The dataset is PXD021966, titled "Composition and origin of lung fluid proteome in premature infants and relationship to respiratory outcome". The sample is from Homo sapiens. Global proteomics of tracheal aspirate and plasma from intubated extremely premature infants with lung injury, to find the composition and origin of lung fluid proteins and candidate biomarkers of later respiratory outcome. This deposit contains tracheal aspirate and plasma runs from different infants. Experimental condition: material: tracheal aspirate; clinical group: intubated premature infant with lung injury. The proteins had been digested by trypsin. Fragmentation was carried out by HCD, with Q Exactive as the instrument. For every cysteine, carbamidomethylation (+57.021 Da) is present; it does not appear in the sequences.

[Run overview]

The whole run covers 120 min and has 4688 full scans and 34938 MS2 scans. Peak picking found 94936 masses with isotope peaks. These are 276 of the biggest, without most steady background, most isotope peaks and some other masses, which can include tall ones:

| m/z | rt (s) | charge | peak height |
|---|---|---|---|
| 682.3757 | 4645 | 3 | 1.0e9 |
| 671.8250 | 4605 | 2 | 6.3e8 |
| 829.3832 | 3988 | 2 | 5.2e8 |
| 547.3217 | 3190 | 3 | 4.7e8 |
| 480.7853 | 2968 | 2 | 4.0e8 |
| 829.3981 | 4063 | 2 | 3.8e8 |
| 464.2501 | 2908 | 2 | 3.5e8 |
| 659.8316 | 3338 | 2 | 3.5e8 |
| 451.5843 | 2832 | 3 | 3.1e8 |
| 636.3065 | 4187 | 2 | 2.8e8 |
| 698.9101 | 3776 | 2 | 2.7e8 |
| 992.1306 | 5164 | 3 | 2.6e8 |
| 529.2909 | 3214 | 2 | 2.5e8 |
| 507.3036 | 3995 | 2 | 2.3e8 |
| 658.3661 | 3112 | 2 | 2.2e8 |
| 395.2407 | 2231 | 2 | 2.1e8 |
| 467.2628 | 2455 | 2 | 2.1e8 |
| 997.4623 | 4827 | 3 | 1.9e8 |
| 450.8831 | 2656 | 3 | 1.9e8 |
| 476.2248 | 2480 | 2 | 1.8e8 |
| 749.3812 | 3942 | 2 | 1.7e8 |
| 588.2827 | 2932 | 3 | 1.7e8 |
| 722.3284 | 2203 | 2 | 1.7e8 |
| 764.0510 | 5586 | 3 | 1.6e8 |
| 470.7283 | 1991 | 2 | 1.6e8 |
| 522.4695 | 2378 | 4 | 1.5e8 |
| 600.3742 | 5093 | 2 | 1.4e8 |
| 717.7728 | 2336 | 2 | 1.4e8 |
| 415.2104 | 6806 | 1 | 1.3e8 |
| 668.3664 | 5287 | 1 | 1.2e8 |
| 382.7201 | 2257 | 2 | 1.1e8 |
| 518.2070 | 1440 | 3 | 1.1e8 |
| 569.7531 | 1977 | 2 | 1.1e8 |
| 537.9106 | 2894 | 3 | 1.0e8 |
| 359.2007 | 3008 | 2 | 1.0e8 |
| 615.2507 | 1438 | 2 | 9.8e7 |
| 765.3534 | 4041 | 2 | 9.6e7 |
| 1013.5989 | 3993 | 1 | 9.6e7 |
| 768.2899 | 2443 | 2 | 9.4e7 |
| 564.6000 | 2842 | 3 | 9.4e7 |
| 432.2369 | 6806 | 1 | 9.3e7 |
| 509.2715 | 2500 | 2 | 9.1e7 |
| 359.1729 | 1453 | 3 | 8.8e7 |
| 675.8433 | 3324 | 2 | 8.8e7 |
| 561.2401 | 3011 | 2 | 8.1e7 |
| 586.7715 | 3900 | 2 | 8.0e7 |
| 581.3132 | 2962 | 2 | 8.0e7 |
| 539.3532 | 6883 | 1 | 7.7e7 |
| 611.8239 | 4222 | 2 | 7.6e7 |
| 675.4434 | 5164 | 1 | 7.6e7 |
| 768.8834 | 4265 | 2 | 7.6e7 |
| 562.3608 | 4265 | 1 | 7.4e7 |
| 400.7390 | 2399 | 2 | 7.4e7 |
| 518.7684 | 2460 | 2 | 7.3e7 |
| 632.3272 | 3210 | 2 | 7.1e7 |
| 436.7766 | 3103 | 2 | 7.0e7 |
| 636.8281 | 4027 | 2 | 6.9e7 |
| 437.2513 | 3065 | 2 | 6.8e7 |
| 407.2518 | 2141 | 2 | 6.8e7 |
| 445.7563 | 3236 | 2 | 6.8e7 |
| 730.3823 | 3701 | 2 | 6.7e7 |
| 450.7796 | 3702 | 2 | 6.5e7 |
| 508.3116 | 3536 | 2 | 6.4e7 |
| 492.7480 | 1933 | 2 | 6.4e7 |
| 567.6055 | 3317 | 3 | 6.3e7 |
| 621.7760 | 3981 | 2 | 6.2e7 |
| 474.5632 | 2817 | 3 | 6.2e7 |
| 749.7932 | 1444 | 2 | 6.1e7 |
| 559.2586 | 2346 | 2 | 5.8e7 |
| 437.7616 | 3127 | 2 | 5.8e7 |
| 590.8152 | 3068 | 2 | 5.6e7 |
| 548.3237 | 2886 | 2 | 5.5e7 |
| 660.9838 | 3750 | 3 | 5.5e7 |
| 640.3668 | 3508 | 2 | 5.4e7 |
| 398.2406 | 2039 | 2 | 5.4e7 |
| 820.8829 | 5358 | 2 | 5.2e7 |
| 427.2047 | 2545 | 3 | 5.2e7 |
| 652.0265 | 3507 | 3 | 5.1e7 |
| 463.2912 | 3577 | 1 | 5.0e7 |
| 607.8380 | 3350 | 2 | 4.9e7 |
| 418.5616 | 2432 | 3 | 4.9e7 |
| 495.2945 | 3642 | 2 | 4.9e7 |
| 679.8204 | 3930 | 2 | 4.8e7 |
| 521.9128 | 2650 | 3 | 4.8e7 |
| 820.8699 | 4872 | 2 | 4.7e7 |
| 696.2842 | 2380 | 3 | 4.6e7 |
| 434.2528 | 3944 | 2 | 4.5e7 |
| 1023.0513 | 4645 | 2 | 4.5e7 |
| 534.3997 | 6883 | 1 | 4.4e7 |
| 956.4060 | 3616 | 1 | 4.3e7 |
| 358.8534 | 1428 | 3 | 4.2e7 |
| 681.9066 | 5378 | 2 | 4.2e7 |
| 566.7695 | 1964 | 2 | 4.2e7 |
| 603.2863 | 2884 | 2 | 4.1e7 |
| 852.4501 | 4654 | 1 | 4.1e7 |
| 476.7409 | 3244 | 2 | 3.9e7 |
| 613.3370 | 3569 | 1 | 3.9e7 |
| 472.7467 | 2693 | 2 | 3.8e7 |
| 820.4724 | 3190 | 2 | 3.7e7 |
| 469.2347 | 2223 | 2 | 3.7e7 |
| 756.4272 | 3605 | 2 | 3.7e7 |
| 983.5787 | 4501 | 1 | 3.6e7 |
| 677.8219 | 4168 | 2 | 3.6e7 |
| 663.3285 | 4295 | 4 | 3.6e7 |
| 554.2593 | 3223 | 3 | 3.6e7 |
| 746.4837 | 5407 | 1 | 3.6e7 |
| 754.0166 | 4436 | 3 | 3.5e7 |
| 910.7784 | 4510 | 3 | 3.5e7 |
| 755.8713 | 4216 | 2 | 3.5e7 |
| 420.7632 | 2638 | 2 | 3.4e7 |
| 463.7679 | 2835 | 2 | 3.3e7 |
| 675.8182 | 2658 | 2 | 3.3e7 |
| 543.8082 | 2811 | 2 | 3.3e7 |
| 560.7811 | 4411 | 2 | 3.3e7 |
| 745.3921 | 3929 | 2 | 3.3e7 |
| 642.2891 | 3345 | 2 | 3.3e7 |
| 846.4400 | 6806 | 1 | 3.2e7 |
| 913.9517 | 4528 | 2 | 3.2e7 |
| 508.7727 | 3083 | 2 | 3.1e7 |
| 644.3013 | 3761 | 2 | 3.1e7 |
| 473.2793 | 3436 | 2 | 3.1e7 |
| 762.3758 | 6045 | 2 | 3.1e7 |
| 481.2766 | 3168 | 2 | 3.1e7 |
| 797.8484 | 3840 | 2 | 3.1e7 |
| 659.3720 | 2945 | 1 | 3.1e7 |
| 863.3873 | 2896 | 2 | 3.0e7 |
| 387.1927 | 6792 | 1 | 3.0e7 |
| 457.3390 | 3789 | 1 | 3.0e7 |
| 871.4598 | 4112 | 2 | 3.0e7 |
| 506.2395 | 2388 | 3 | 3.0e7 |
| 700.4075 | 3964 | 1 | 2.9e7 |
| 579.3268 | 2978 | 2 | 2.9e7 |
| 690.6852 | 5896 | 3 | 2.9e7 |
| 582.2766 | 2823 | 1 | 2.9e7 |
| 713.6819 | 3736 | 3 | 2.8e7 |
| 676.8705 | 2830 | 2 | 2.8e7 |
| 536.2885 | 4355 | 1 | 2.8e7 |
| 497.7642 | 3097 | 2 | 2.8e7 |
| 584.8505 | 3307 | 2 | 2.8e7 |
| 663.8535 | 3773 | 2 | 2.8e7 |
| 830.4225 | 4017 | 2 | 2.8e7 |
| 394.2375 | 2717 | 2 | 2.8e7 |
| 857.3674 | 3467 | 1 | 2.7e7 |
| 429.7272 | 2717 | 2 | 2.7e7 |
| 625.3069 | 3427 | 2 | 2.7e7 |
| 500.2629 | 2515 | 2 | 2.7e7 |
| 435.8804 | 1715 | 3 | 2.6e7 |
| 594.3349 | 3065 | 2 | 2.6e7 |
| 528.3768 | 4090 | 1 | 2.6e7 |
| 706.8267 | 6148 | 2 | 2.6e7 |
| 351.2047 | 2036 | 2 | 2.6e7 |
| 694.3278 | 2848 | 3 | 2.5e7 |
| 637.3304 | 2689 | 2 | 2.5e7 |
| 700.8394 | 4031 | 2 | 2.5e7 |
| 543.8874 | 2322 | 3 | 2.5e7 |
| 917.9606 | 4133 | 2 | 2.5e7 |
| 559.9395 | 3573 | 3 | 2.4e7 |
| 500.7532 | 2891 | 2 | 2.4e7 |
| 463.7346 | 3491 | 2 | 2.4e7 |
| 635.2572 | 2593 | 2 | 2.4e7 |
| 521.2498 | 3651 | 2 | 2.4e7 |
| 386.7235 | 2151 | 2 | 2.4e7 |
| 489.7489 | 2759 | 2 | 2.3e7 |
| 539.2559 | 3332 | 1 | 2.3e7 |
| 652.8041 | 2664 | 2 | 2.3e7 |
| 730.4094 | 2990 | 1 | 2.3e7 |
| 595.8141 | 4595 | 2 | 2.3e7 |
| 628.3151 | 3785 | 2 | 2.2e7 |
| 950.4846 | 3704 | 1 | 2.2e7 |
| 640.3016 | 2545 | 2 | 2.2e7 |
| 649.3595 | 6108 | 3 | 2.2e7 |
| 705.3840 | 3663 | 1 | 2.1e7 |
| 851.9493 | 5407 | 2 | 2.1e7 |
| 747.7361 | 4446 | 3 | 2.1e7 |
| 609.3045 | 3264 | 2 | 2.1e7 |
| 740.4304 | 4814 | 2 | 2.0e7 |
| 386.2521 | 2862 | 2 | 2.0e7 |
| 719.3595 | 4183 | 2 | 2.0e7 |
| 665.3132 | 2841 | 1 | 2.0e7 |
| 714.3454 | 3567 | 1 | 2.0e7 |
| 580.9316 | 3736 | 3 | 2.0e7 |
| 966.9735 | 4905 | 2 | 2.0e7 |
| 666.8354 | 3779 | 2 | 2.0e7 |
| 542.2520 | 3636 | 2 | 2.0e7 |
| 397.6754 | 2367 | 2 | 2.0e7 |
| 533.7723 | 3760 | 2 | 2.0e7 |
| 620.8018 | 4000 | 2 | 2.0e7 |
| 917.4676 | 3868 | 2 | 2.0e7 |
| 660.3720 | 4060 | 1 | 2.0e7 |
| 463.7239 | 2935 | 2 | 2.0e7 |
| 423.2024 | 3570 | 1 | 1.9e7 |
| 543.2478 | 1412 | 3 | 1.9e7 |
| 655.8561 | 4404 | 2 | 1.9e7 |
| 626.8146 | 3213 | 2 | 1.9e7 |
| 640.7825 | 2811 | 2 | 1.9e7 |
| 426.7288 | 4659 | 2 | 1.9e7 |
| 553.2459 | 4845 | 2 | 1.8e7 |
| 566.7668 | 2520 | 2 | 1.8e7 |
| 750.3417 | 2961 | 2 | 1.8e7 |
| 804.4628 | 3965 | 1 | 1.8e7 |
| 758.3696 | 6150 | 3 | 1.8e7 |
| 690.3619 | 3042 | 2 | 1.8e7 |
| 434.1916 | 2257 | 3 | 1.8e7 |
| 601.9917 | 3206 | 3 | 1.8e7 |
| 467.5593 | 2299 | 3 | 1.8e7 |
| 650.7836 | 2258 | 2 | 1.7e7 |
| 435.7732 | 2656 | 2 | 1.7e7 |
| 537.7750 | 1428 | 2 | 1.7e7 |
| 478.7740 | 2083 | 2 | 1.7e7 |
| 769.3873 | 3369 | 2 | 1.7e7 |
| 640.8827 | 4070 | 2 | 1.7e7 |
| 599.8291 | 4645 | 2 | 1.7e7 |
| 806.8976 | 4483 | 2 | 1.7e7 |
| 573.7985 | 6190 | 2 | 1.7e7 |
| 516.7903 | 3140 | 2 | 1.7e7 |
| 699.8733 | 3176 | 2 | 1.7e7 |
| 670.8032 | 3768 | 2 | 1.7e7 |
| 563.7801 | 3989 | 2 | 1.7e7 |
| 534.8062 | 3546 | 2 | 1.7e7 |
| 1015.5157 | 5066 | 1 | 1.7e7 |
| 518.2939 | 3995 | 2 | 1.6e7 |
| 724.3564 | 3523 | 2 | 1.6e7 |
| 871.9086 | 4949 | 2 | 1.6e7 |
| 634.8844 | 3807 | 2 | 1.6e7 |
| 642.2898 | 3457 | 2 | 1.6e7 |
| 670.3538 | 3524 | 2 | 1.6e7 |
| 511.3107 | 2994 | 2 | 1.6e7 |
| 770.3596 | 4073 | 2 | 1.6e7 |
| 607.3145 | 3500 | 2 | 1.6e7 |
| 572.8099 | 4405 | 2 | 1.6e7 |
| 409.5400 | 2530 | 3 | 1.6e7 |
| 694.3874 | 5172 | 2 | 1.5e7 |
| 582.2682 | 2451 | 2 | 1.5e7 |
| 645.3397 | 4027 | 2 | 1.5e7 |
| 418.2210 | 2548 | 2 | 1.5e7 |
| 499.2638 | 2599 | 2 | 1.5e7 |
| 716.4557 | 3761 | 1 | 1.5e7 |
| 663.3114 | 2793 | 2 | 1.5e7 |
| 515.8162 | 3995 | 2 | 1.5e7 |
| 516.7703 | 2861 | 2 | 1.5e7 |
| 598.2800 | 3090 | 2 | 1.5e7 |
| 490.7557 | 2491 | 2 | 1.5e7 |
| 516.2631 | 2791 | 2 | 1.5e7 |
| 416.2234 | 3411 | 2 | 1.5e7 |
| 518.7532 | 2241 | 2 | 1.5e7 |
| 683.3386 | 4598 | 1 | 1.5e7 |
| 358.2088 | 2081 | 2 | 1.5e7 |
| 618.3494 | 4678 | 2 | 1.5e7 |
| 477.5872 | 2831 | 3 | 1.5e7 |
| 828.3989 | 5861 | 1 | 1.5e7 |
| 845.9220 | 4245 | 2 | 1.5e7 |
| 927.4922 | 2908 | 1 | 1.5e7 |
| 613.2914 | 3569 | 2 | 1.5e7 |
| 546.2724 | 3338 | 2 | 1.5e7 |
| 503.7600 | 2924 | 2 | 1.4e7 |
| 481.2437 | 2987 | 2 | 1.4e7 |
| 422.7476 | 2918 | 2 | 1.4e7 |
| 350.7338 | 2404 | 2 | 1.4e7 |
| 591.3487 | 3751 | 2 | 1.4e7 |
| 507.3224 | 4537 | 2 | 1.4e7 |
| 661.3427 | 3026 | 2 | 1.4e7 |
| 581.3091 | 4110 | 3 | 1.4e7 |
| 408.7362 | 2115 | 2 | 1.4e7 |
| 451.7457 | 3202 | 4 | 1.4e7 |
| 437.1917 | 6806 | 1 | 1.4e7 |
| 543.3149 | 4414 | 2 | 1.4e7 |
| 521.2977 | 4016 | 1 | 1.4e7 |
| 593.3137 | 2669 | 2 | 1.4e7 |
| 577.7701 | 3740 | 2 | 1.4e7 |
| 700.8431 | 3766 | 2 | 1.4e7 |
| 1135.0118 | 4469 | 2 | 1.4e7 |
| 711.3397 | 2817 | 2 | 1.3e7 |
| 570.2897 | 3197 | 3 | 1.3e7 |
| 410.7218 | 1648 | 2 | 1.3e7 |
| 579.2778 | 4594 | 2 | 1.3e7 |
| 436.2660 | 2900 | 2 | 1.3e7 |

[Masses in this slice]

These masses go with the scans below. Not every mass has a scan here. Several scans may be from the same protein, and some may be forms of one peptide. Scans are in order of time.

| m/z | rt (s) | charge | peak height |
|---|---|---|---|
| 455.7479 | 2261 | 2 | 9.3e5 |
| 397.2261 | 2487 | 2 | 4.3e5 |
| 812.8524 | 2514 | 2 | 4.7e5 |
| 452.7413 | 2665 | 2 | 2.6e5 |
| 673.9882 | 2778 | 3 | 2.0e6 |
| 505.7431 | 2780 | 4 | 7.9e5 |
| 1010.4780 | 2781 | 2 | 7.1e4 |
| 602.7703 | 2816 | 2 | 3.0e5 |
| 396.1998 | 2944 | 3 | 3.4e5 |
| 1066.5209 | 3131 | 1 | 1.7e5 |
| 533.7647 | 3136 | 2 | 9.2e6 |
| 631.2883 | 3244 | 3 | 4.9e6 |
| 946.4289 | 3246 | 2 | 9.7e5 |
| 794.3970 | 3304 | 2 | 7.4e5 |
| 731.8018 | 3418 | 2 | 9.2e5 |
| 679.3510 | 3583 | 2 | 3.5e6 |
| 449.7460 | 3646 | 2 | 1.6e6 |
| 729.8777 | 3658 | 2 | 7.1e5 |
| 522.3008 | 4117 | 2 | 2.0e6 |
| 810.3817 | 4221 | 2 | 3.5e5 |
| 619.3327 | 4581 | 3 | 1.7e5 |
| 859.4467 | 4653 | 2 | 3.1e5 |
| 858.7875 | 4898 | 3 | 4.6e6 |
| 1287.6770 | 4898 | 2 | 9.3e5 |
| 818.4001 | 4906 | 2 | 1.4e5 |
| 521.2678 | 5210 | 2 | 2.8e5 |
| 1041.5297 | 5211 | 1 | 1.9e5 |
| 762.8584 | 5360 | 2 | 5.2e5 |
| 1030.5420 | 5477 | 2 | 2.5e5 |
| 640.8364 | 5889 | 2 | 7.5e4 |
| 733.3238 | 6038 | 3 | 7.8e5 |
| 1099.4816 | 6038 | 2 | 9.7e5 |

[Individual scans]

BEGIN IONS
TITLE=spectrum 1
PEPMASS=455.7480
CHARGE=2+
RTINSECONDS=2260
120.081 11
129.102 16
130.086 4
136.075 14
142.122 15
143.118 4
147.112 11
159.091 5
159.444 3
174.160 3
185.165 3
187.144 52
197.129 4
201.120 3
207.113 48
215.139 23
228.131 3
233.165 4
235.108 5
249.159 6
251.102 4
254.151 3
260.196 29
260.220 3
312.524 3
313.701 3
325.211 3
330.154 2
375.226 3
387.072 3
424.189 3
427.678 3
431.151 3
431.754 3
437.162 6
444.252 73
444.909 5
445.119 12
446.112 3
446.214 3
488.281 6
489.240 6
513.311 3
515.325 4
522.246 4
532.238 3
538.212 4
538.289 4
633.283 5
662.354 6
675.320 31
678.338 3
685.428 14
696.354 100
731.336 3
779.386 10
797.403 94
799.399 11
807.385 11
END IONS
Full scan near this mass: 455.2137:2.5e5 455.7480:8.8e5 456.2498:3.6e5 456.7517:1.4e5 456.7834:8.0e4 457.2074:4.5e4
Best candidate: ITGTYDLK, probability 99%
Source protein: Alpha-1-antitrypsin (SERPINA1, P01009)
Annotated peaks: [(147.112, "y1"), (260.196, "y2"), (375.226, "y3"), (538.289, "y4"), (696.354, "y6"), (797.403, "y7"), (215.139, "b2"), (129.102, "y1-H2O"), (130.086, "y1-NH3"), (678.338, "y6-H2O"), (779.386, "y7-H2O"), (197.129, "b2-H2O"), (254.151, "b3-H2O"), (633.283, "b6-H2O"), (187.144, "a2"), (136.075, "imm Y")]

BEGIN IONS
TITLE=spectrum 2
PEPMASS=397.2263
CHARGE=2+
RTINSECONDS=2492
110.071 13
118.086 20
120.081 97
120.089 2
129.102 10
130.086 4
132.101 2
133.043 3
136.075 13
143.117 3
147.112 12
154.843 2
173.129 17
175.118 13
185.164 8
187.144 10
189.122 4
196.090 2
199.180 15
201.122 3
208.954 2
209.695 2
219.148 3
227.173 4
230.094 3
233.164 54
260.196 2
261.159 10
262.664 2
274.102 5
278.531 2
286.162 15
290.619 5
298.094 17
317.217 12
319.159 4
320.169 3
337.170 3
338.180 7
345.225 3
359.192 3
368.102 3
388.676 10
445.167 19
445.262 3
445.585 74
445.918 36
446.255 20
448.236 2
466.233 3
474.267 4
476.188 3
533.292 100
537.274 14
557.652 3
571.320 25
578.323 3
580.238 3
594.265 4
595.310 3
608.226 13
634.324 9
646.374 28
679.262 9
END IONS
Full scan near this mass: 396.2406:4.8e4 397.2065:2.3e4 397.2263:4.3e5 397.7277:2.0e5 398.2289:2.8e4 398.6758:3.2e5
Best candidate: FLSEGLK, probability 99%
Source protein: Alpha-1-antitrypsin (SERPINA1, P01009)
Annotated peaks: [(147.112, "y1"), (260.196, "y2"), (317.217, "y3"), (446.255, "y4"), (533.292, "y5"), (646.374, "y6"), (261.159, "b2"), (129.102, "y1-H2O"), (130.086, "y1-NH3"), (233.164, "a2"), (173.129, "internal LS-CO"), (201.122, "internal LS"), (274.102, "internal SEG"), (120.081, "imm F")]

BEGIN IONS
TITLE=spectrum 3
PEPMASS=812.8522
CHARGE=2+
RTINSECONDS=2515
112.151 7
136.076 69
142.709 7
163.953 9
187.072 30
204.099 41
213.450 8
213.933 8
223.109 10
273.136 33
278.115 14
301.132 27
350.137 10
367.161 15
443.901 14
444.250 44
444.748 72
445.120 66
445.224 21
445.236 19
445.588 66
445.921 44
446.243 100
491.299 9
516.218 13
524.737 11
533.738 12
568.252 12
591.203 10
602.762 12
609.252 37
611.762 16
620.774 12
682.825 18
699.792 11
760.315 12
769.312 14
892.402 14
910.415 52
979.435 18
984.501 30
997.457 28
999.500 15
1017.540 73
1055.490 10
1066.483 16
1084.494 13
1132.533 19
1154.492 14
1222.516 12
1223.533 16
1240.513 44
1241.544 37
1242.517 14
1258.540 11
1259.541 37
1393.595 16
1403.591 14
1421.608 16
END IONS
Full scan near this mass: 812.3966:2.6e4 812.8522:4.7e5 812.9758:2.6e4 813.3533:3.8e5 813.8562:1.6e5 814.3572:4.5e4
Best candidate: NWTGHGGTVSSSSYNA, probability 90%
Source protein: 6-phosphogluconate dehydrogenase, decarboxylating (PGD, P52209)
Annotated peaks: [(204.099, "y2"), (367.161, "y3"), (1223.533, "y13"), (301.132, "b2"), (910.415, "b9"), (997.457, "b10"), (1084.494, "b11"), (1258.540, "b13"), (1421.608, "b14"), (187.072, "y2-NH3"), (350.137, "y3-NH3"), (892.402, "b9-H2O"), (979.435, "b10-H2O"), (1066.483, "b11-H2O"), (533.738, "b11-H2O^2"), (1154.492, "b12-NH3"), (1240.513, "b13-H2O"), (620.774, "b13-H2O^2"), (1403.591, "b14-H2O"), (273.136, "a2"), (136.076, "imm Y")]

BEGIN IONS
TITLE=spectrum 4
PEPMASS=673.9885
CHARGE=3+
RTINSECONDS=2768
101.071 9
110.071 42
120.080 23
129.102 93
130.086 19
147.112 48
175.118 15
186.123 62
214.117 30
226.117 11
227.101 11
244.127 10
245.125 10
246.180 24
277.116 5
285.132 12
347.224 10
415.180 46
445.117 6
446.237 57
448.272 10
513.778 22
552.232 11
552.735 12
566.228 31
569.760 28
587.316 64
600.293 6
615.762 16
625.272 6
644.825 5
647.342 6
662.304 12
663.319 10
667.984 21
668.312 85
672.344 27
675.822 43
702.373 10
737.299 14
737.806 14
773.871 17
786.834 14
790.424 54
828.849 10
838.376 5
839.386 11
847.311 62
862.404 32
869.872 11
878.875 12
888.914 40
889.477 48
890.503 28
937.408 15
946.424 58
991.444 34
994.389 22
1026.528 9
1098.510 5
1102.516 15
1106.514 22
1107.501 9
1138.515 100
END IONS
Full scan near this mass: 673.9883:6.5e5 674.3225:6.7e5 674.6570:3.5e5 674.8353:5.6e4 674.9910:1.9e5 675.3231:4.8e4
Best candidate: KDTEEEDFHVDQVTTVK, probability 99%
Source protein: Alpha-1-antitrypsin (SERPINA1, P01009)
Annotated peaks: [(147.112, "y1"), (246.180, "y2"), (347.224, "y3"), (448.272, "y4"), (790.424, "y7"), (889.477, "y8"), (513.778, "y9^2"), (587.316, "y10^2"), (644.825, "y11^2"), (773.871, "y13^2"), (838.376, "y14^2"), (888.914, "y15^2"), (946.424, "y16^2"), (244.127, "b2"), (847.311, "b7"), (994.389, "b8"), (566.228, "b9^2"), (615.762, "b10^2"), (737.299, "b12^2"), (786.834, "b13^2"), (937.408, "b16^2"), (129.102, "y1-H2O"), (130.086, "y1-NH3"), (226.117, "b2-H2O"), (227.101, "b2-NH3"), (828.849, "b14-NH3^2"), (878.875, "b15-H2O^2"), (667.984, "prec-H2O^3"), (668.312, "prec-NH3^3"), (285.132, "internal FH"), (101.071, "imm Q"), (110.071, "imm H"), (120.080, "imm F"), (737.806, "b12^2 M+1")]

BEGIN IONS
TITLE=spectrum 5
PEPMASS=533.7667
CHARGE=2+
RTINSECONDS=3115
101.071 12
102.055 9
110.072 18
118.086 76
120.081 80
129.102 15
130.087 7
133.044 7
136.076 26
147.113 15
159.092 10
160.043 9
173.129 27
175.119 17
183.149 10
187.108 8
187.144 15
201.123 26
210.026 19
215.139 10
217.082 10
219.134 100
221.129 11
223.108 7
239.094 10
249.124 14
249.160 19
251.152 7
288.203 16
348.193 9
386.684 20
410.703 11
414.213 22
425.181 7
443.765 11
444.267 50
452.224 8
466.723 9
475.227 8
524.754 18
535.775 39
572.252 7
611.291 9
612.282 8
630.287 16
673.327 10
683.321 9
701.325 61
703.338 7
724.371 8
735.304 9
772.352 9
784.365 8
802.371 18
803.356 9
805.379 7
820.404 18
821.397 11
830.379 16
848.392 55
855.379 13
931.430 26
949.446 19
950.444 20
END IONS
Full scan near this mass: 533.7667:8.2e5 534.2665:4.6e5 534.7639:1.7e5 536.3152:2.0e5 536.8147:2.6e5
Best candidate: LYHSEAFTV, probability 98%
Source protein: Alpha-1-antitrypsin (SERPINA1, P01009)
Annotated peaks: [(118.086, "y1"), (219.134, "y2"), (414.213, "b3"), (630.287, "b5"), (701.325, "b6"), (848.392, "b7"), (949.446, "b8"), (475.227, "b8^2"), (201.123, "y2-H2O"), (348.193, "y3-H2O"), (386.684, "y7-H2O^2"), (612.282, "b5-H2O"), (683.321, "b6-H2O"), (830.379, "b7-H2O"), (931.430, "b8-H2O"), (249.160, "a2"), (673.327, "a6"), (524.754, "prec-H2O^2"), (217.082, "internal SE"), (221.129, "internal FT-CO"), (249.124, "internal FT"), (425.181, "internal HSEA"), (102.055, "imm E"), (110.072, "imm H"), (120.081, "imm F"), (136.076, "imm Y"), (950.444, "b8 M+1")]

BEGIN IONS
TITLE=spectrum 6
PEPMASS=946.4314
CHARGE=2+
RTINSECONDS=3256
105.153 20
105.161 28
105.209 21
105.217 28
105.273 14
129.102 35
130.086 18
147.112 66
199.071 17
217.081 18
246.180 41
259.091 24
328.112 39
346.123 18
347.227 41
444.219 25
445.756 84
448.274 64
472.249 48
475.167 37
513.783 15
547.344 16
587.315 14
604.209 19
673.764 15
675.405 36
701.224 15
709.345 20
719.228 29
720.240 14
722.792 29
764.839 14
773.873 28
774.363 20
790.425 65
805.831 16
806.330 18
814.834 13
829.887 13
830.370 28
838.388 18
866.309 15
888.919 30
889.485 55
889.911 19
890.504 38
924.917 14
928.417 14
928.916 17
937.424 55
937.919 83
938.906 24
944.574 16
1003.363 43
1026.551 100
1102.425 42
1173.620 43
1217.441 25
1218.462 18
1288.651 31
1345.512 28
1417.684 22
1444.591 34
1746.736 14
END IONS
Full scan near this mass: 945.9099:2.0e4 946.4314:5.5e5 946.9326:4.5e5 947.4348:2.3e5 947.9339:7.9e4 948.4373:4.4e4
Compared with scan 4, the neutral mass is about 128.10 Da lighter. The peaks in common include that scan's y4, y7, y8, y9^2, y10^2, y13^2, y14^2 and y15^2. Shifted by that mass, divided by the ion's charge: that scan's b7 to 719.228 (b6 here), b8 to 866.309 (b7 here), b13^2 to 722.792 (b12^2 here).
Best candidate: DTEEEDFHVDQVTTVK, probability 99%
Source protein: Alpha-1-antitrypsin (SERPINA1, P01009)
Annotated peaks: [(147.112, "y1"), (246.180, "y2"), (347.227, "y3"), (448.274, "y4"), (547.344, "y5"), (675.405, "y6"), (790.425, "y7"), (889.485, "y8"), (1026.551, "y9"), (513.783, "y9^2"), (1173.620, "y10"), (587.315, "y10^2"), (1288.651, "y11"), (1417.684, "y12"), (709.345, "y12^2"), (773.873, "y13^2"), (838.388, "y14^2"), (888.919, "y15^2"), (217.081, "b2"), (346.123, "b3"), (475.167, "b4"), (604.209, "b5"), (719.228, "b6"), (866.309, "b7"), (1003.363, "b8"), (1102.425, "b9"), (1217.441, "b10"), (1345.512, "b11"), (1444.591, "b12"), (722.792, "b12^2"), (129.102, "y1-H2O"), (130.086, "y1-NH3"), (829.887, "y14-NH3^2"), (199.071, "b2-H2O"), (328.112, "b3-H2O"), (701.224, "b6-H2O"), (814.834, "b14-H2O^2"), (937.424, "prec-H2O^2"), (937.919, "prec-NH3^2"), (259.091, "internal EE")]

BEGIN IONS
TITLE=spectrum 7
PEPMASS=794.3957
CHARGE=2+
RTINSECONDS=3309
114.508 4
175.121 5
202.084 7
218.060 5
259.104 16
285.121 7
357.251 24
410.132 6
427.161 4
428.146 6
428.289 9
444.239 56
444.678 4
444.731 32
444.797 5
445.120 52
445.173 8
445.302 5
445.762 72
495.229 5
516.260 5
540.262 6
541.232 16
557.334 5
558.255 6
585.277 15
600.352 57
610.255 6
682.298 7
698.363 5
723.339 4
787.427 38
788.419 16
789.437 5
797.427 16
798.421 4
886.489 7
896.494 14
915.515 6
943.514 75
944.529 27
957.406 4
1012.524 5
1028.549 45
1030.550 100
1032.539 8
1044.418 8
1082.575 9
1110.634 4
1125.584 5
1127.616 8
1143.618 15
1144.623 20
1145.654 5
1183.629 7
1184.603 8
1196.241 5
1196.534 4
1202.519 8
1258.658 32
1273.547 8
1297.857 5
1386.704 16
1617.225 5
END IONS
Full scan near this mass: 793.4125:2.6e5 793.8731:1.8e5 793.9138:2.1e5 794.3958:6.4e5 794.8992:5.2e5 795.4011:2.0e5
Best candidate: SNGADLSGVTEEAPLK, probability 99%
Source protein: Alpha-1-antitrypsin (SERPINA1, P01009)
Annotated peaks: [(357.251, "y3"), (428.289, "y4"), (557.334, "y5"), (787.427, "y7"), (886.489, "y8"), (943.514, "y9"), (1030.550, "y10"), (1143.618, "y11"), (1258.658, "y12"), (1386.704, "y14"), (202.084, "b2"), (259.104, "b3"), (445.173, "b5"), (558.255, "b6"), (1012.524, "y10-H2O"), (427.161, "b5-H2O"), (428.146, "b5-NH3"), (541.232, "b6-NH3"), (1144.623, "y11 M+1")]

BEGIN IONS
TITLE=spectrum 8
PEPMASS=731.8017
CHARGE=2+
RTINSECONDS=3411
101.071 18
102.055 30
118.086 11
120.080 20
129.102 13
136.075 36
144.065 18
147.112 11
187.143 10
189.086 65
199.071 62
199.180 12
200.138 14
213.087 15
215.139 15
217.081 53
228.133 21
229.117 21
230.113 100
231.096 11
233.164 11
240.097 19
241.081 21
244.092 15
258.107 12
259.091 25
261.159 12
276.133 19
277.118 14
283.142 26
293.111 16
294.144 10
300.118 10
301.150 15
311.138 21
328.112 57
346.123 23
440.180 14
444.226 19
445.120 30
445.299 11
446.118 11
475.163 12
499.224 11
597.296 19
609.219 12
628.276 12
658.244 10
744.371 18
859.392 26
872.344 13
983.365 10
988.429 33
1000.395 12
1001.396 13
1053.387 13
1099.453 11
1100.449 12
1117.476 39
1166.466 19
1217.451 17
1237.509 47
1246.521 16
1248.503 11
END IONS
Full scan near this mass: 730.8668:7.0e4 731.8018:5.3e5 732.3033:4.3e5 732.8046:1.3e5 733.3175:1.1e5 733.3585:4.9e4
Relative to scan 6, the neutral mass is about 429.26 Da lighter. The peaks in common include that scan's b2, b3, b4 and b10. Moved by the same mass: that scan's y5 to 118.086 (y1 here), y9 to 597.296 (y5 here), y10 to 744.371 (y6 here), y11 to 859.392 (y7 here), y12 to 988.429 (y8 here).
Best candidate: DTEEEDFHVDQV, probability 99%
Source protein: Alpha-1-antitrypsin (SERPINA1, P01009)
Annotated peaks: [(118.086, "y1"), (597.296, "y5"), (744.371, "y6"), (859.392, "y7"), (988.429, "y8"), (1117.476, "y9"), (1246.521, "y10"), (217.081, "b2"), (346.123, "b3"), (475.163, "b4"), (1217.451, "b10"), (228.133, "y2-H2O"), (229.117, "y2-NH3"), (1099.453, "y9-H2O"), (1100.449, "y9-NH3"), (199.071, "b2-H2O"), (328.112, "b3-H2O"), (189.086, "a2"), (101.071, "imm Q"), (102.055, "imm E"), (120.080, "imm F")]

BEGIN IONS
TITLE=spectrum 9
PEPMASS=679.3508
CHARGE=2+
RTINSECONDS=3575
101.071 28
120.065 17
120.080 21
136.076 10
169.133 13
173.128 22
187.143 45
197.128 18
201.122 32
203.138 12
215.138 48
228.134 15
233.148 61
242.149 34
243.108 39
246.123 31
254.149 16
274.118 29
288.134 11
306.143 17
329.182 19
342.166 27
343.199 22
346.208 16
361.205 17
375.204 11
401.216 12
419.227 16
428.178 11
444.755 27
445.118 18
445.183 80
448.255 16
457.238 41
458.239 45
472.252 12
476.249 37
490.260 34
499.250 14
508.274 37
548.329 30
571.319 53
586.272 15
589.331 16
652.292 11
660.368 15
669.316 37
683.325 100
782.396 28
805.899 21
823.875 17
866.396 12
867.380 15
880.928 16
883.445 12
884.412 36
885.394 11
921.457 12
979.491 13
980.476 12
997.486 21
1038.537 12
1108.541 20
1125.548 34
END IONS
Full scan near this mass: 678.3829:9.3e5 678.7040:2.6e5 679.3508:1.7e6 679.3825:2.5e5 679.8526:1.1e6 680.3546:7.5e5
Best candidate: TLNQPDSQLQLT, probability 99%
Source protein: Alpha-1-antitrypsin (SERPINA1, P01009)
Annotated peaks: [(120.065, "y1"), (233.148, "y2"), (361.205, "y3"), (215.138, "b2"), (329.182, "b3"), (457.238, "b4"), (669.316, "b6"), (884.412, "b8"), (997.486, "b9"), (1125.548, "b10"), (343.199, "y3-H2O"), (883.445, "y8-H2O"), (197.128, "b2-H2O"), (652.292, "b6-NH3"), (866.396, "b8-H2O"), (867.380, "b8-NH3"), (187.143, "a2"), (428.178, "internal QPDS"), (101.071, "imm Q")]

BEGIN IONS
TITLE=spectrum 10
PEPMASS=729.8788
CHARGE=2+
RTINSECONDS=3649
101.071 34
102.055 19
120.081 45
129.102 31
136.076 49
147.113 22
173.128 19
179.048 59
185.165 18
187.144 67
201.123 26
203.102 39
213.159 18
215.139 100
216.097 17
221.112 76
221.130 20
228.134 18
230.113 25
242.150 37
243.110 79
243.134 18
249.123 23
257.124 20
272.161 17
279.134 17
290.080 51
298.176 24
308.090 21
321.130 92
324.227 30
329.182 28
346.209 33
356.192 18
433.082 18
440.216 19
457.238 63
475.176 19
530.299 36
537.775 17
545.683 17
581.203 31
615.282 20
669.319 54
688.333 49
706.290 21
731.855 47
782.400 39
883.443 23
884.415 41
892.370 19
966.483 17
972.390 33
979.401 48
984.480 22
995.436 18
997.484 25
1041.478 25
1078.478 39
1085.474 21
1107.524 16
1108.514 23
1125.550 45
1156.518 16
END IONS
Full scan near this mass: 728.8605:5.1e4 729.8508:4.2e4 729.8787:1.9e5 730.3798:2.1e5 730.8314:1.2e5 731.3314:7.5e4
Compared with scan 9, the neutral mass is about 101.06 Da heavier. Shared peaks include scan 9's b2, b3, b4, b6, b8, b9 and b10.
Best candidate: TLNQPDSQLQLTT, probability 99%
Source protein: Alpha-1-antitrypsin (SERPINA1, P01009)
Annotated peaks: [(221.112, "y2"), (215.139, "b2"), (329.182, "b3"), (457.238, "b4"), (669.319, "b6"), (884.415, "b8"), (997.484, "b9"), (1125.550, "b10"), (102.055, "y1-H2O"), (203.102, "y2-H2O"), (984.480, "y9-H2O"), (440.216, "b4-NH3"), (1107.524, "b10-H2O"), (1108.514, "b10-NH3"), (187.144, "a2"), (356.192, "internal LNQ"), (101.071, "imm Q")]

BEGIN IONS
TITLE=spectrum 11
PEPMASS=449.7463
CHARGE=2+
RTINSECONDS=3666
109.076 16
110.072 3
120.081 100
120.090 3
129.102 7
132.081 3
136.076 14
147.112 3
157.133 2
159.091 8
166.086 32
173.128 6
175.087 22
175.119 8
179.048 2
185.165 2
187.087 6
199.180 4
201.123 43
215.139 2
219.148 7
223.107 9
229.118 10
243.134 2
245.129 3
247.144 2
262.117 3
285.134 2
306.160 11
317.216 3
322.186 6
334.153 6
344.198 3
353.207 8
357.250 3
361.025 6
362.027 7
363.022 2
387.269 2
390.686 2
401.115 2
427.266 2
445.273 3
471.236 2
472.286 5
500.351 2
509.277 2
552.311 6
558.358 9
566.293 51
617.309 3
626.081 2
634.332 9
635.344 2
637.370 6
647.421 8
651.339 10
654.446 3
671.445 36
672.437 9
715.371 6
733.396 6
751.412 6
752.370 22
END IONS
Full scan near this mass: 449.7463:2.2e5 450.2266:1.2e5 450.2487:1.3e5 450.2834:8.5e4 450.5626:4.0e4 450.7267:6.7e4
Best candidate: FNKPFVF, probability 80%; alternatively something else, probability 20%
Source protein: Alpha-1-antitrypsin (SERPINA1, P01009), if the peptide is right
Annotated peaks: [(166.086, "y1"), (509.277, "y4"), (637.370, "y5"), (751.412, "y6"), (262.117, "b2"), (634.332, "b5"), (733.396, "b6"), (247.144, "y2-H2O"), (617.309, "b5-NH3"), (344.198, "internal PFV"), (120.081, "imm F")]

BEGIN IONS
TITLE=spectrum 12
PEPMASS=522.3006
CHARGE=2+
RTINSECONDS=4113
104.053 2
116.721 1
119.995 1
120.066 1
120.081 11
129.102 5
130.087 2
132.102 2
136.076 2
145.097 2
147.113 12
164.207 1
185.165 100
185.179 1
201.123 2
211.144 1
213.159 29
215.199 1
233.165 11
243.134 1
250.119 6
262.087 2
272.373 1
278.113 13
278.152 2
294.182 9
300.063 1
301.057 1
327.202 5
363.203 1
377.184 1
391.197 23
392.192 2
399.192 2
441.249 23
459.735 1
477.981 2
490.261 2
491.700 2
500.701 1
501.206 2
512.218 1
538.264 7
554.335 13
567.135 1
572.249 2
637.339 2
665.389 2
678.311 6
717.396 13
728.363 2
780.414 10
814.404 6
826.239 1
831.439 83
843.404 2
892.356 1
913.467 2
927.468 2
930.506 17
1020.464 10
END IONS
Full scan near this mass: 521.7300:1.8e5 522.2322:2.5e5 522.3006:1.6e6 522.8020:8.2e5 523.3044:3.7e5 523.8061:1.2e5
Best candidate: LVNYIFFK, probability 99%
Source protein: Alpha-1-antitrypsin (SERPINA1, P01009) (or a close relative)
Annotated peaks: [(147.113, "y1"), (294.182, "y2"), (441.249, "y3"), (554.335, "y4"), (717.396, "y5"), (831.439, "y6"), (930.506, "y7"), (213.159, "b2"), (327.202, "b3"), (490.261, "b4"), (129.102, "y1-H2O"), (130.087, "y1-NH3"), (814.404, "y6-NH3"), (185.165, "a2"), (250.119, "internal NY-CO"), (278.113, "internal NY"), (377.184, "internal VNY"), (391.197, "internal NYI"), (538.264, "internal NYIF"), (120.081, "imm F"), (136.076, "imm Y")]

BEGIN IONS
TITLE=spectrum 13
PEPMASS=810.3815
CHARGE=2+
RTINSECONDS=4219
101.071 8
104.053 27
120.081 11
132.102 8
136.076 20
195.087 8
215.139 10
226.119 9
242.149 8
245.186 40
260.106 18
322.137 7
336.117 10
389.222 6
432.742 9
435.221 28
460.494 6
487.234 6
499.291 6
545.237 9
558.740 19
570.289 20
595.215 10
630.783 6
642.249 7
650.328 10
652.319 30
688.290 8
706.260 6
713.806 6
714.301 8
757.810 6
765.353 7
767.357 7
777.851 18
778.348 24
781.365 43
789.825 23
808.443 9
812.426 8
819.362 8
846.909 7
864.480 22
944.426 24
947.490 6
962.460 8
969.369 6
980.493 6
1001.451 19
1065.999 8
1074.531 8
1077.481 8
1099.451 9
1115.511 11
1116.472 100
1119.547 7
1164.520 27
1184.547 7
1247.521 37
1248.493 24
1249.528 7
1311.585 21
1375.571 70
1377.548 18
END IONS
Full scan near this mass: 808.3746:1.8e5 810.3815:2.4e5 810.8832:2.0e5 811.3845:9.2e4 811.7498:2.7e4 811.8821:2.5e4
Best candidate: MVHNGIEYGDMQLI, probability 99%
Source protein: 6-phosphogluconate dehydrogenase, decarboxylating (PGD, P52209)
Annotated peaks: [(132.102, "y1"), (245.186, "y2"), (652.319, "b6"), (781.365, "b7"), (944.426, "b8"), (1001.451, "b9"), (1116.472, "b10"), (558.740, "b10^2"), (1247.521, "b11"), (1375.571, "b12"), (688.290, "b12^2"), (1099.451, "b10-NH3"), (242.149, "internal QL"), (260.106, "internal MQ"), (336.117, "internal YGD"), (101.071, "imm Q"), (104.053, "imm M"), (136.076, "imm Y")]

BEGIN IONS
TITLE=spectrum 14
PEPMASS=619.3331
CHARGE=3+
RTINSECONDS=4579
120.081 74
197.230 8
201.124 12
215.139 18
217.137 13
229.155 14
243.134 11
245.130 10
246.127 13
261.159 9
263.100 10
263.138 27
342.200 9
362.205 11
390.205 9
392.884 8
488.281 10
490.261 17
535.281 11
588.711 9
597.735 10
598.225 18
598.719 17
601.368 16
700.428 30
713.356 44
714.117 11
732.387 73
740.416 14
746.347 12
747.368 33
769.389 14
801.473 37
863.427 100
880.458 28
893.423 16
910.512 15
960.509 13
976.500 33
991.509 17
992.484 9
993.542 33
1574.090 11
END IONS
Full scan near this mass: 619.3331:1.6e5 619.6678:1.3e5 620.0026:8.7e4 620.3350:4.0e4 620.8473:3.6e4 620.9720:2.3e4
Best candidate: FNKPFVFLMIEQNTK, probability 90%
Source protein: Alpha-1-antitrypsin (SERPINA1, P01009)
Annotated peaks: [(362.205, "y3"), (490.261, "y4"), (732.387, "y6"), (863.427, "y7"), (976.500, "y8"), (880.458, "b7"), (993.542, "b8"), (488.281, "b8-H2O^2"), (215.139, "internal IE-CO"), (243.134, "internal IE"), (245.130, "internal PF"), (261.159, "internal FL"), (120.081, "imm F")]

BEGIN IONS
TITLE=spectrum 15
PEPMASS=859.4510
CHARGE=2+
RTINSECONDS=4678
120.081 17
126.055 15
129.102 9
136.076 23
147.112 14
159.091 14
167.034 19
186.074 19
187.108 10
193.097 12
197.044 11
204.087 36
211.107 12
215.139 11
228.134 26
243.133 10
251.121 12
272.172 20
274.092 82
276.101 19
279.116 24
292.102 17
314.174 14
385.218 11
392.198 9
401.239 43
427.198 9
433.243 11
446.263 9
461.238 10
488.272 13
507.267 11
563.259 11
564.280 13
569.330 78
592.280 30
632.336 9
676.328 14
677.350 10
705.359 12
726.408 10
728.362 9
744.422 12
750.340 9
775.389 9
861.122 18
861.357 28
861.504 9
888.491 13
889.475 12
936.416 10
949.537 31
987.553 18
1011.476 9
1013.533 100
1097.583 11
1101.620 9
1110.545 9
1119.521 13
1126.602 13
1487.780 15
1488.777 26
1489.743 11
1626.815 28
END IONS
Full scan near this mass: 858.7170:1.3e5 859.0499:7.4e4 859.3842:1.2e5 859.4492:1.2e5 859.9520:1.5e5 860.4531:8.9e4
Best candidate: MFLEAIPM[Oxidation]SIPPEVK, probability 80%; alternatively something else, probability 20%
Source protein: Alpha-1-antitrypsin (SERPINA1, P01009), if the peptide is right
Annotated peaks: [(147.112, "y1"), (569.330, "y5"), (1013.533, "y9"), (507.267, "y9^2"), (1126.602, "y10"), (279.116, "b2"), (392.198, "b3"), (592.280, "b5"), (705.359, "b6"), (129.102, "y1-H2O"), (949.537, "y9-CH4SO"), (251.121, "a2"), (564.280, "a5"), (461.238, "internal FLEA"), (120.081, "imm F")]

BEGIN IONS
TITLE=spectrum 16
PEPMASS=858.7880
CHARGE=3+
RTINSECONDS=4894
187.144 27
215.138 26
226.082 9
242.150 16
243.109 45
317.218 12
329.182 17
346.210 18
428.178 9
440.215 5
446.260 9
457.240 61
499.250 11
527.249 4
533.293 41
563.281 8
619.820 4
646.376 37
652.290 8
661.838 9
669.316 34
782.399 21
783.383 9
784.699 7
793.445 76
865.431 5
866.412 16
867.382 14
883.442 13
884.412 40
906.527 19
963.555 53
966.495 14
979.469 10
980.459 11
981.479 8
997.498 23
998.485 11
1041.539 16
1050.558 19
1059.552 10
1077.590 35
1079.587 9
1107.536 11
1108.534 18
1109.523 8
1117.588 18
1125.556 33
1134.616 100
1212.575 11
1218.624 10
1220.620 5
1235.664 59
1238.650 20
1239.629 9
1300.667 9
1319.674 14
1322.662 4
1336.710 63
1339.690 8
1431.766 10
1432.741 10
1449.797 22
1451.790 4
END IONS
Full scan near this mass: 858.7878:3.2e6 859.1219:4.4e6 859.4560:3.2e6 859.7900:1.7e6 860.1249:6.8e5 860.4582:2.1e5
Compared with scan 10, this peptide measures about 1115.60 Da heavier. The peaks in common include scan 10's b2, b3, b4, b6, b8, b9 and b10. Shifted by that mass: scan 10's y2 to 1336.710 (y13 here).
Best candidate: TLNQPDSQLQLTTGNGLFLSEGLK, probability 99%
Source protein: Alpha-1-antitrypsin (SERPINA1, P01009)
Annotated peaks: [(317.218, "y3"), (446.260, "y4"), (533.293, "y5"), (646.376, "y6"), (793.445, "y7"), (906.527, "y8"), (963.555, "y9"), (1077.590, "y10"), (1134.616, "y11"), (1235.664, "y12"), (1336.710, "y13"), (1449.797, "y14"), (1059.552, "y20^2"), (215.138, "b2"), (329.182, "b3"), (457.240, "b4"), (669.316, "b6"), (884.412, "b8"), (997.498, "b9"), (1125.556, "b10"), (1238.650, "b11"), (1339.690, "b12"), (1117.588, "y11-NH3"), (1218.624, "y12-NH3"), (1319.674, "y13-NH3"), (1431.766, "y14-H2O"), (1050.558, "y20-H2O^2"), (440.215, "b4-NH3"), (652.290, "b6-NH3"), (866.412, "b8-H2O"), (867.382, "b8-NH3"), (980.459, "b9-NH3"), (1107.536, "b10-H2O"), (1108.534, "b10-NH3"), (1220.620, "b11-H2O"), (1322.662, "b12-NH3"), (187.144, "a2"), (242.150, "internal QL"), (243.109, "internal NQ"), (428.178, "internal QPDS")]

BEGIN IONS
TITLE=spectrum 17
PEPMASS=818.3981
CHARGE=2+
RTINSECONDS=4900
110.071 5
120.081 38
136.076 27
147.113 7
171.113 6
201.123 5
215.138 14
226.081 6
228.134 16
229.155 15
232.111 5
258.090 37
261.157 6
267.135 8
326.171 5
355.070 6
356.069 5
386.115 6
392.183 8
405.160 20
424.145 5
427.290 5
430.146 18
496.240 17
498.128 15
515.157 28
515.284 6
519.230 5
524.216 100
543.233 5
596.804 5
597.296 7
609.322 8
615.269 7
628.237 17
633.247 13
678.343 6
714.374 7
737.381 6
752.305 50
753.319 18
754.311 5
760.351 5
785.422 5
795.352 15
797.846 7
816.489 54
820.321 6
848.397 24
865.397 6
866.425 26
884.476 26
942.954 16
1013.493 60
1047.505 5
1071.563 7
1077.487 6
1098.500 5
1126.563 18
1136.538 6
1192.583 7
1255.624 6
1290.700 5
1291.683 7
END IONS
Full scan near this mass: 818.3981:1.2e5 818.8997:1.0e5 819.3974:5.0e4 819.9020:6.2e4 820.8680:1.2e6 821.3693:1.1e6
Best candidate: AVSTGVQAGIPMPCFT, probability 90%
Source protein: 6-phosphogluconate dehydrogenase, decarboxylating (PGD, P52209)
Annotated peaks: [(267.135, "y2"), (524.216, "y4"), (752.305, "y6"), (865.397, "y7"), (171.113, "b2"), (515.284, "b6"), (714.374, "b8"), (884.476, "b10"), (1192.583, "b13-NH3"), (405.160, "internal PCF"), (120.081, "imm F")]

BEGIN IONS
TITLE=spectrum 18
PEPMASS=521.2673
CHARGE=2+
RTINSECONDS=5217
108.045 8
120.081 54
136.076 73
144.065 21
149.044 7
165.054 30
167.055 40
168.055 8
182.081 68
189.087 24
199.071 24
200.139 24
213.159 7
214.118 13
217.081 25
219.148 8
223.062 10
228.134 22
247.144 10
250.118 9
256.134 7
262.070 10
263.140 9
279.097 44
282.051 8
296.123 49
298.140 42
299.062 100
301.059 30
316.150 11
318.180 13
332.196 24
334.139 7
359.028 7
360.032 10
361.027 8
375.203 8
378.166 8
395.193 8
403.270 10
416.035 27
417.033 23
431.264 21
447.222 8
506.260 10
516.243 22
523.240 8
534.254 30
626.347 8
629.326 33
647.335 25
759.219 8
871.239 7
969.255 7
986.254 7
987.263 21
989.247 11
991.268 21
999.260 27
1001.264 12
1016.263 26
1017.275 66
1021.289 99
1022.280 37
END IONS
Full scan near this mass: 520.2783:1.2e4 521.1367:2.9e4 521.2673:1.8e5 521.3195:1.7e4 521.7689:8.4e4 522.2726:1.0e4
Best candidate: DTVFALVNY, probability 99%
Source protein: Alpha-1-antitrypsin (SERPINA1, P01009)
Annotated peaks: [(182.081, "y1"), (296.123, "y2"), (395.193, "y3"), (217.081, "b2"), (316.150, "b3"), (534.254, "b5"), (647.335, "b6"), (279.097, "y2-NH3"), (378.166, "y3-NH3"), (199.071, "b2-H2O"), (298.140, "b3-H2O"), (516.243, "b5-H2O"), (629.326, "b6-H2O"), (189.087, "a2"), (506.260, "a5"), (318.180, "internal VFA"), (332.196, "internal FAL"), (431.264, "internal VFAL"), (120.081, "imm F"), (136.076, "imm Y")]

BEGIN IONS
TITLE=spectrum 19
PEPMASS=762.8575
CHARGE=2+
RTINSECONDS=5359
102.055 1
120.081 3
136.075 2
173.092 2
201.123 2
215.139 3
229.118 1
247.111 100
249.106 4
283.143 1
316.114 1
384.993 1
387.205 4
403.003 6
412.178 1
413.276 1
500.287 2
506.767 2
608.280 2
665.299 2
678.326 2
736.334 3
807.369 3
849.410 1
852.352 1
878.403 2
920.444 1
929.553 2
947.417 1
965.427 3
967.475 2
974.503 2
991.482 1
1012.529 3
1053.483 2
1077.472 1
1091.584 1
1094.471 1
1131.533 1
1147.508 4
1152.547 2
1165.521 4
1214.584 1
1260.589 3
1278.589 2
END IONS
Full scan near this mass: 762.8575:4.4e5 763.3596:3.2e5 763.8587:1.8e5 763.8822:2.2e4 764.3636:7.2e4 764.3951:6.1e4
Best candidate: GTEAAGAM[Oxidation]FLEAIPM, probability 80%; alternatively something else, probability 20%
Source protein: Alpha-1-antitrypsin (SERPINA1, P01009), if the peptide is right
Annotated peaks: [(247.111, "y2"), (967.475, "y8"), (852.352, "b9"), (965.427, "b10"), (1094.471, "b11"), (1165.521, "b12"), (1278.589, "b13"), (974.503, "y9-CH4SO"), (412.178, "b5-H2O"), (947.417, "b10-H2O"), (1147.508, "b12-H2O"), (1260.589, "b13-H2O"), (102.055, "imm E"), (120.081, "imm F")]

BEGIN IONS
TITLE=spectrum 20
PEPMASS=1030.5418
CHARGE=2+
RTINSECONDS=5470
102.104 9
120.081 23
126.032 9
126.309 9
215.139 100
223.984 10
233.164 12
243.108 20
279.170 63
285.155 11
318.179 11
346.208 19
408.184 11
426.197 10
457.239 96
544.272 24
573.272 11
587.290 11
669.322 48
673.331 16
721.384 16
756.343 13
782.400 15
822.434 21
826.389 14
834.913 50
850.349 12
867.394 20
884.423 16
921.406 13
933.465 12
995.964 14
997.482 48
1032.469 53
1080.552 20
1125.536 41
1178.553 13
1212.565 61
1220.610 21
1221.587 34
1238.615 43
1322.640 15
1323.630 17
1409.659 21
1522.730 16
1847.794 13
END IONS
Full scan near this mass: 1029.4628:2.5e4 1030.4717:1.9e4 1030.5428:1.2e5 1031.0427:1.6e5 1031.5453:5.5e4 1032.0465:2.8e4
Against scan 16, the neutral mass is about 514.27 Da lighter. The peaks in common include scan 16's b2, b4, b6, b8, b9 and b10. Moved by the same mass: scan 16's y7 to 279.170 (y2 here), y12 to 721.384 (y7 here), y13 to 822.434 (y8 here).
Best candidate: TLNQPDSQLQLTTGNGLFL, probability 99%
Source protein: Alpha-1-antitrypsin (SERPINA1, P01009)
Annotated peaks: [(279.170, "y2"), (721.384, "y7"), (822.434, "y8"), (215.139, "b2"), (457.239, "b4"), (669.322, "b6"), (756.343, "b7"), (884.423, "b8"), (997.482, "b9"), (1125.536, "b10"), (1238.615, "b11"), (867.394, "b8-NH3"), (1220.610, "b11-H2O"), (1221.587, "b11-NH3"), (1322.640, "b12-NH3"), (243.108, "internal NQ"), (285.155, "internal NGL"), (318.179, "internal GLF"), (120.081, "imm F")]

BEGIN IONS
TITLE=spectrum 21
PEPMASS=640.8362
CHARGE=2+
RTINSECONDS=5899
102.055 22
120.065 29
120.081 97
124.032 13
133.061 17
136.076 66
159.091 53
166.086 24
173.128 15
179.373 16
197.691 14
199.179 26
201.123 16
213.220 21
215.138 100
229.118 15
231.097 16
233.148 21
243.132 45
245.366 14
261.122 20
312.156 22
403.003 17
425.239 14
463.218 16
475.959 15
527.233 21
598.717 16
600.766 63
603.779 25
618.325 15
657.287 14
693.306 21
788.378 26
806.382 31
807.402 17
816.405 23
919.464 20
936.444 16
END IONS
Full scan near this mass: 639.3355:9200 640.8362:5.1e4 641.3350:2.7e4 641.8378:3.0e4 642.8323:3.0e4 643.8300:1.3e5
Best candidate: TELDSFLIEIT, probability 99%
Source protein: 6-phosphogluconate dehydrogenase, decarboxylating (PGD, P52209)
Annotated peaks: [(120.065, "y1"), (233.148, "y2"), (231.097, "b2"), (693.306, "b6"), (806.382, "b7"), (919.464, "b8"), (102.055, "y1-H2O"), (215.138, "y2-H2O"), (788.378, "b7-H2O"), (463.218, "internal LDSF"), (120.081, "imm F")]

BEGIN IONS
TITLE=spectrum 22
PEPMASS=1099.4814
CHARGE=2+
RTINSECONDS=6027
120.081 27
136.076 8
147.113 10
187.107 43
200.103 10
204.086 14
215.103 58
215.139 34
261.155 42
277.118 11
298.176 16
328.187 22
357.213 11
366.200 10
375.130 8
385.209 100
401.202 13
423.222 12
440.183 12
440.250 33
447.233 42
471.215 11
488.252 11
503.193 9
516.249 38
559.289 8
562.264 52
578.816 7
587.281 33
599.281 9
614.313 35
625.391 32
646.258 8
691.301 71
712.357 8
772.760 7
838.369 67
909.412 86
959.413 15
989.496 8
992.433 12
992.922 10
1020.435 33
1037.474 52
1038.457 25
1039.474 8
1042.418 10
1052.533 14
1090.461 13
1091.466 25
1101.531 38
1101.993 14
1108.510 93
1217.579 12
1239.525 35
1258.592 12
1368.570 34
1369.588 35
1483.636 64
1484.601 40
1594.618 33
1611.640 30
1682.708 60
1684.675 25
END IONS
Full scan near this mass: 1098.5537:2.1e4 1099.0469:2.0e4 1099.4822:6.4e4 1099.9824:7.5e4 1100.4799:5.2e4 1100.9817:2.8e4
Best candidate: DVLGMAQDEMAQAFEDWNK, probability 99%
Source protein: 6-phosphogluconate dehydrogenase, decarboxylating (PGD, P52209)
Annotated peaks: [(147.113, "y1"), (261.155, "y2"), (447.233, "y3"), (562.264, "y4"), (691.301, "y5"), (838.369, "y6"), (909.412, "y7"), (1037.474, "y8"), (1108.510, "y9"), (1239.525, "y10"), (1368.570, "y11"), (1483.636, "y12"), (1682.708, "y14"), (992.433, "y17^2"), (215.103, "b2"), (328.187, "b3"), (385.209, "b4"), (516.249, "b5"), (587.281, "b6"), (959.413, "b9"), (1090.461, "b10"), (1020.435, "y8-NH3"), (1091.466, "y9-NH3"), (1594.618, "y13-NH3"), (187.107, "a2"), (357.213, "a4"), (488.252, "a5"), (559.289, "a6"), (200.103, "internal AQ"), (277.118, "internal FE"), (120.081, "imm F")]

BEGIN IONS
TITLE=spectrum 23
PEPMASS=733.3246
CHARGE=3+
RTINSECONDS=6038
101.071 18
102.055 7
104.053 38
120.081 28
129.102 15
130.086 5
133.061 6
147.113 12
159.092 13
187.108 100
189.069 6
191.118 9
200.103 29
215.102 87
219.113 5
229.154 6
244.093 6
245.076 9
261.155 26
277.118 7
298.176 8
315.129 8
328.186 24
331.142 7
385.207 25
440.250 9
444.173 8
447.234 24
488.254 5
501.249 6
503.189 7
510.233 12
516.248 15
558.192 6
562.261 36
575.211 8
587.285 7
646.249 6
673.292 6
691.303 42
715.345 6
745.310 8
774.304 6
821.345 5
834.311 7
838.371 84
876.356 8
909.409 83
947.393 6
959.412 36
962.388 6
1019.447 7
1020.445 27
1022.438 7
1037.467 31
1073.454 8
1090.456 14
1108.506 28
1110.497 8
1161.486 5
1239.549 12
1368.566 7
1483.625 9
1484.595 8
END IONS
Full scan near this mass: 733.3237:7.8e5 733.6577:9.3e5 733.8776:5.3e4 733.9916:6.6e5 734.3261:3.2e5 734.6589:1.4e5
The same neutral mass as scan 22, at another charge and at about the same time. Shared peaks include scan 22's y4, y5, y6, y7, y8, y9, y10 and y12.
Best candidate: DVLGMAQDEMAQAFEDWNK, probability 99%
Source protein: 6-phosphogluconate dehydrogenase, decarboxylating (PGD, P52209)
Annotated peaks: [(147.113, "y1"), (261.155, "y2"), (447.234, "y3"), (562.261, "y4"), (691.303, "y5"), (838.371, "y6"), (909.409, "y7"), (1037.467, "y8"), (1108.506, "y9"), (1239.549, "y10"), (1483.625, "y12"), (215.102, "b2"), (328.186, "b3"), (385.207, "b4"), (516.248, "b5"), (587.285, "b6"), (715.345, "b7"), (959.412, "b9"), (1090.456, "b10"), (1161.486, "b11"), (129.102, "y1-H2O"), (130.086, "y1-NH3"), (673.292, "y5-H2O"), (821.345, "y6-NH3"), (1019.447, "y8-H2O"), (1020.445, "y8-NH3"), (510.233, "y8-H2O^2"), (187.108, "a2"), (488.254, "a5"), (189.069, "internal GM"), (191.118, "internal AF-CO"), (200.103, "internal AQ"), (219.113, "internal AF"), (244.093, "internal QD"), (245.076, "internal DE"), (277.118, "internal FE"), (315.129, "internal AQD"), (331.142, "internal MAQ"), (444.173, "internal AQDE"), (101.071, "imm Q"), (102.055, "imm E"), (104.053, "imm M"), (120.081, "imm F"), (159.092, "imm W")]

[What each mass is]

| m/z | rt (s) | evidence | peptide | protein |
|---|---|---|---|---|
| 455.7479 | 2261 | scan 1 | ITGTYDLK | SERPINA1 |
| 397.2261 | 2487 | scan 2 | FLSEGLK | SERPINA1 |
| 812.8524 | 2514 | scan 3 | NWTGHGGTVSSSSYNA | PGD |
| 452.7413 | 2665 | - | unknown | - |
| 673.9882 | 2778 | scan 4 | KDTEEEDFHVDQVTTVK | SERPINA1 |
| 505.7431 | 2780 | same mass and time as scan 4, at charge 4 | KDTEEEDFHVDQVTTVK | SERPINA1 |
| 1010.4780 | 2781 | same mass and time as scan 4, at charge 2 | KDTEEEDFHVDQVTTVK | SERPINA1 |
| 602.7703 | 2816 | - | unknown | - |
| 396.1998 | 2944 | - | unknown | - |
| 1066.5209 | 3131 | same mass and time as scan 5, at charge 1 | LYHSEAFTV | SERPINA1 |
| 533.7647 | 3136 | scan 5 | LYHSEAFTV | SERPINA1 |
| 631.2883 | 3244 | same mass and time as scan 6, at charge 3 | DTEEEDFHVDQVTTVK | SERPINA1 |
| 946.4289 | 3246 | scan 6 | DTEEEDFHVDQVTTVK | SERPINA1 |
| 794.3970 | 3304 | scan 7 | SNGADLSGVTEEAPLK | SERPINA1 |
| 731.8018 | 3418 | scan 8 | DTEEEDFHVDQV | SERPINA1 |
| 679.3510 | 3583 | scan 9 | TLNQPDSQLQLT | SERPINA1 |
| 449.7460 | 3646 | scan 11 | FNKPFVF (uncertain) | SERPINA1, if the peptide is right |
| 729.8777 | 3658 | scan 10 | TLNQPDSQLQLTT | SERPINA1 |
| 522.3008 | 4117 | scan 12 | LVNYIFFK | SERPINA1 (or a close relative) |
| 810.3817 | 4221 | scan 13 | MVHNGIEYGDMQLI | PGD |
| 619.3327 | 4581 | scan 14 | FNKPFVFLMIEQNTK | SERPINA1 |
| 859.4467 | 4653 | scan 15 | MFLEAIPM[Oxidation]SIPPEVK (uncertain) | SERPINA1, if the peptide is right |
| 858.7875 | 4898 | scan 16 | TLNQPDSQLQLTTGNGLFLSEGLK | SERPINA1 |
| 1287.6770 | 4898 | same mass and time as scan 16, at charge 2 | TLNQPDSQLQLTTGNGLFLSEGLK | SERPINA1 |
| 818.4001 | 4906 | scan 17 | AVSTGVQAGIPMPCFT | PGD |
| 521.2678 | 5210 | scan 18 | DTVFALVNY | SERPINA1 |
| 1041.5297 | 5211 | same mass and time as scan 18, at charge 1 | DTVFALVNY | SERPINA1 |
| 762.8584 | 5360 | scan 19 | GTEAAGAM[Oxidation]FLEAIPM (uncertain) | SERPINA1, if the peptide is right |
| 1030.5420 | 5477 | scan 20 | TLNQPDSQLQLTTGNGLFL | SERPINA1 |
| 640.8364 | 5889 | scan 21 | TELDSFLIEIT | PGD |
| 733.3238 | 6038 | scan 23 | DVLGMAQDEMAQAFEDWNK | PGD |
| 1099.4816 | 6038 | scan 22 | DVLGMAQDEMAQAFEDWNK | PGD |

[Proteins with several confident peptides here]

- Scans 1, 2, 4, 5, 6, 7, 8, 9, 10, 12, 14, 16, 18 and 20: 14 peptides of Alpha-1-antitrypsin (SERPINA1, P01009). These scans cover residues 126-149, 161-169, 203-215, 225-241, 317-324, 337-352 and 390-404 of its 418 residues. 1 of the peptides could also come from a close relative. Scans 11, 15 and 19 may belong here too.
- Scans 3, 13, 17, 21, 22 and 23: 5 peptides of 6-phosphogluconate dehydrogenase, decarboxylating (PGD, P52209). These scans cover residues 185-198, 207-236, 409-424 and 468-483 of its 483 residues.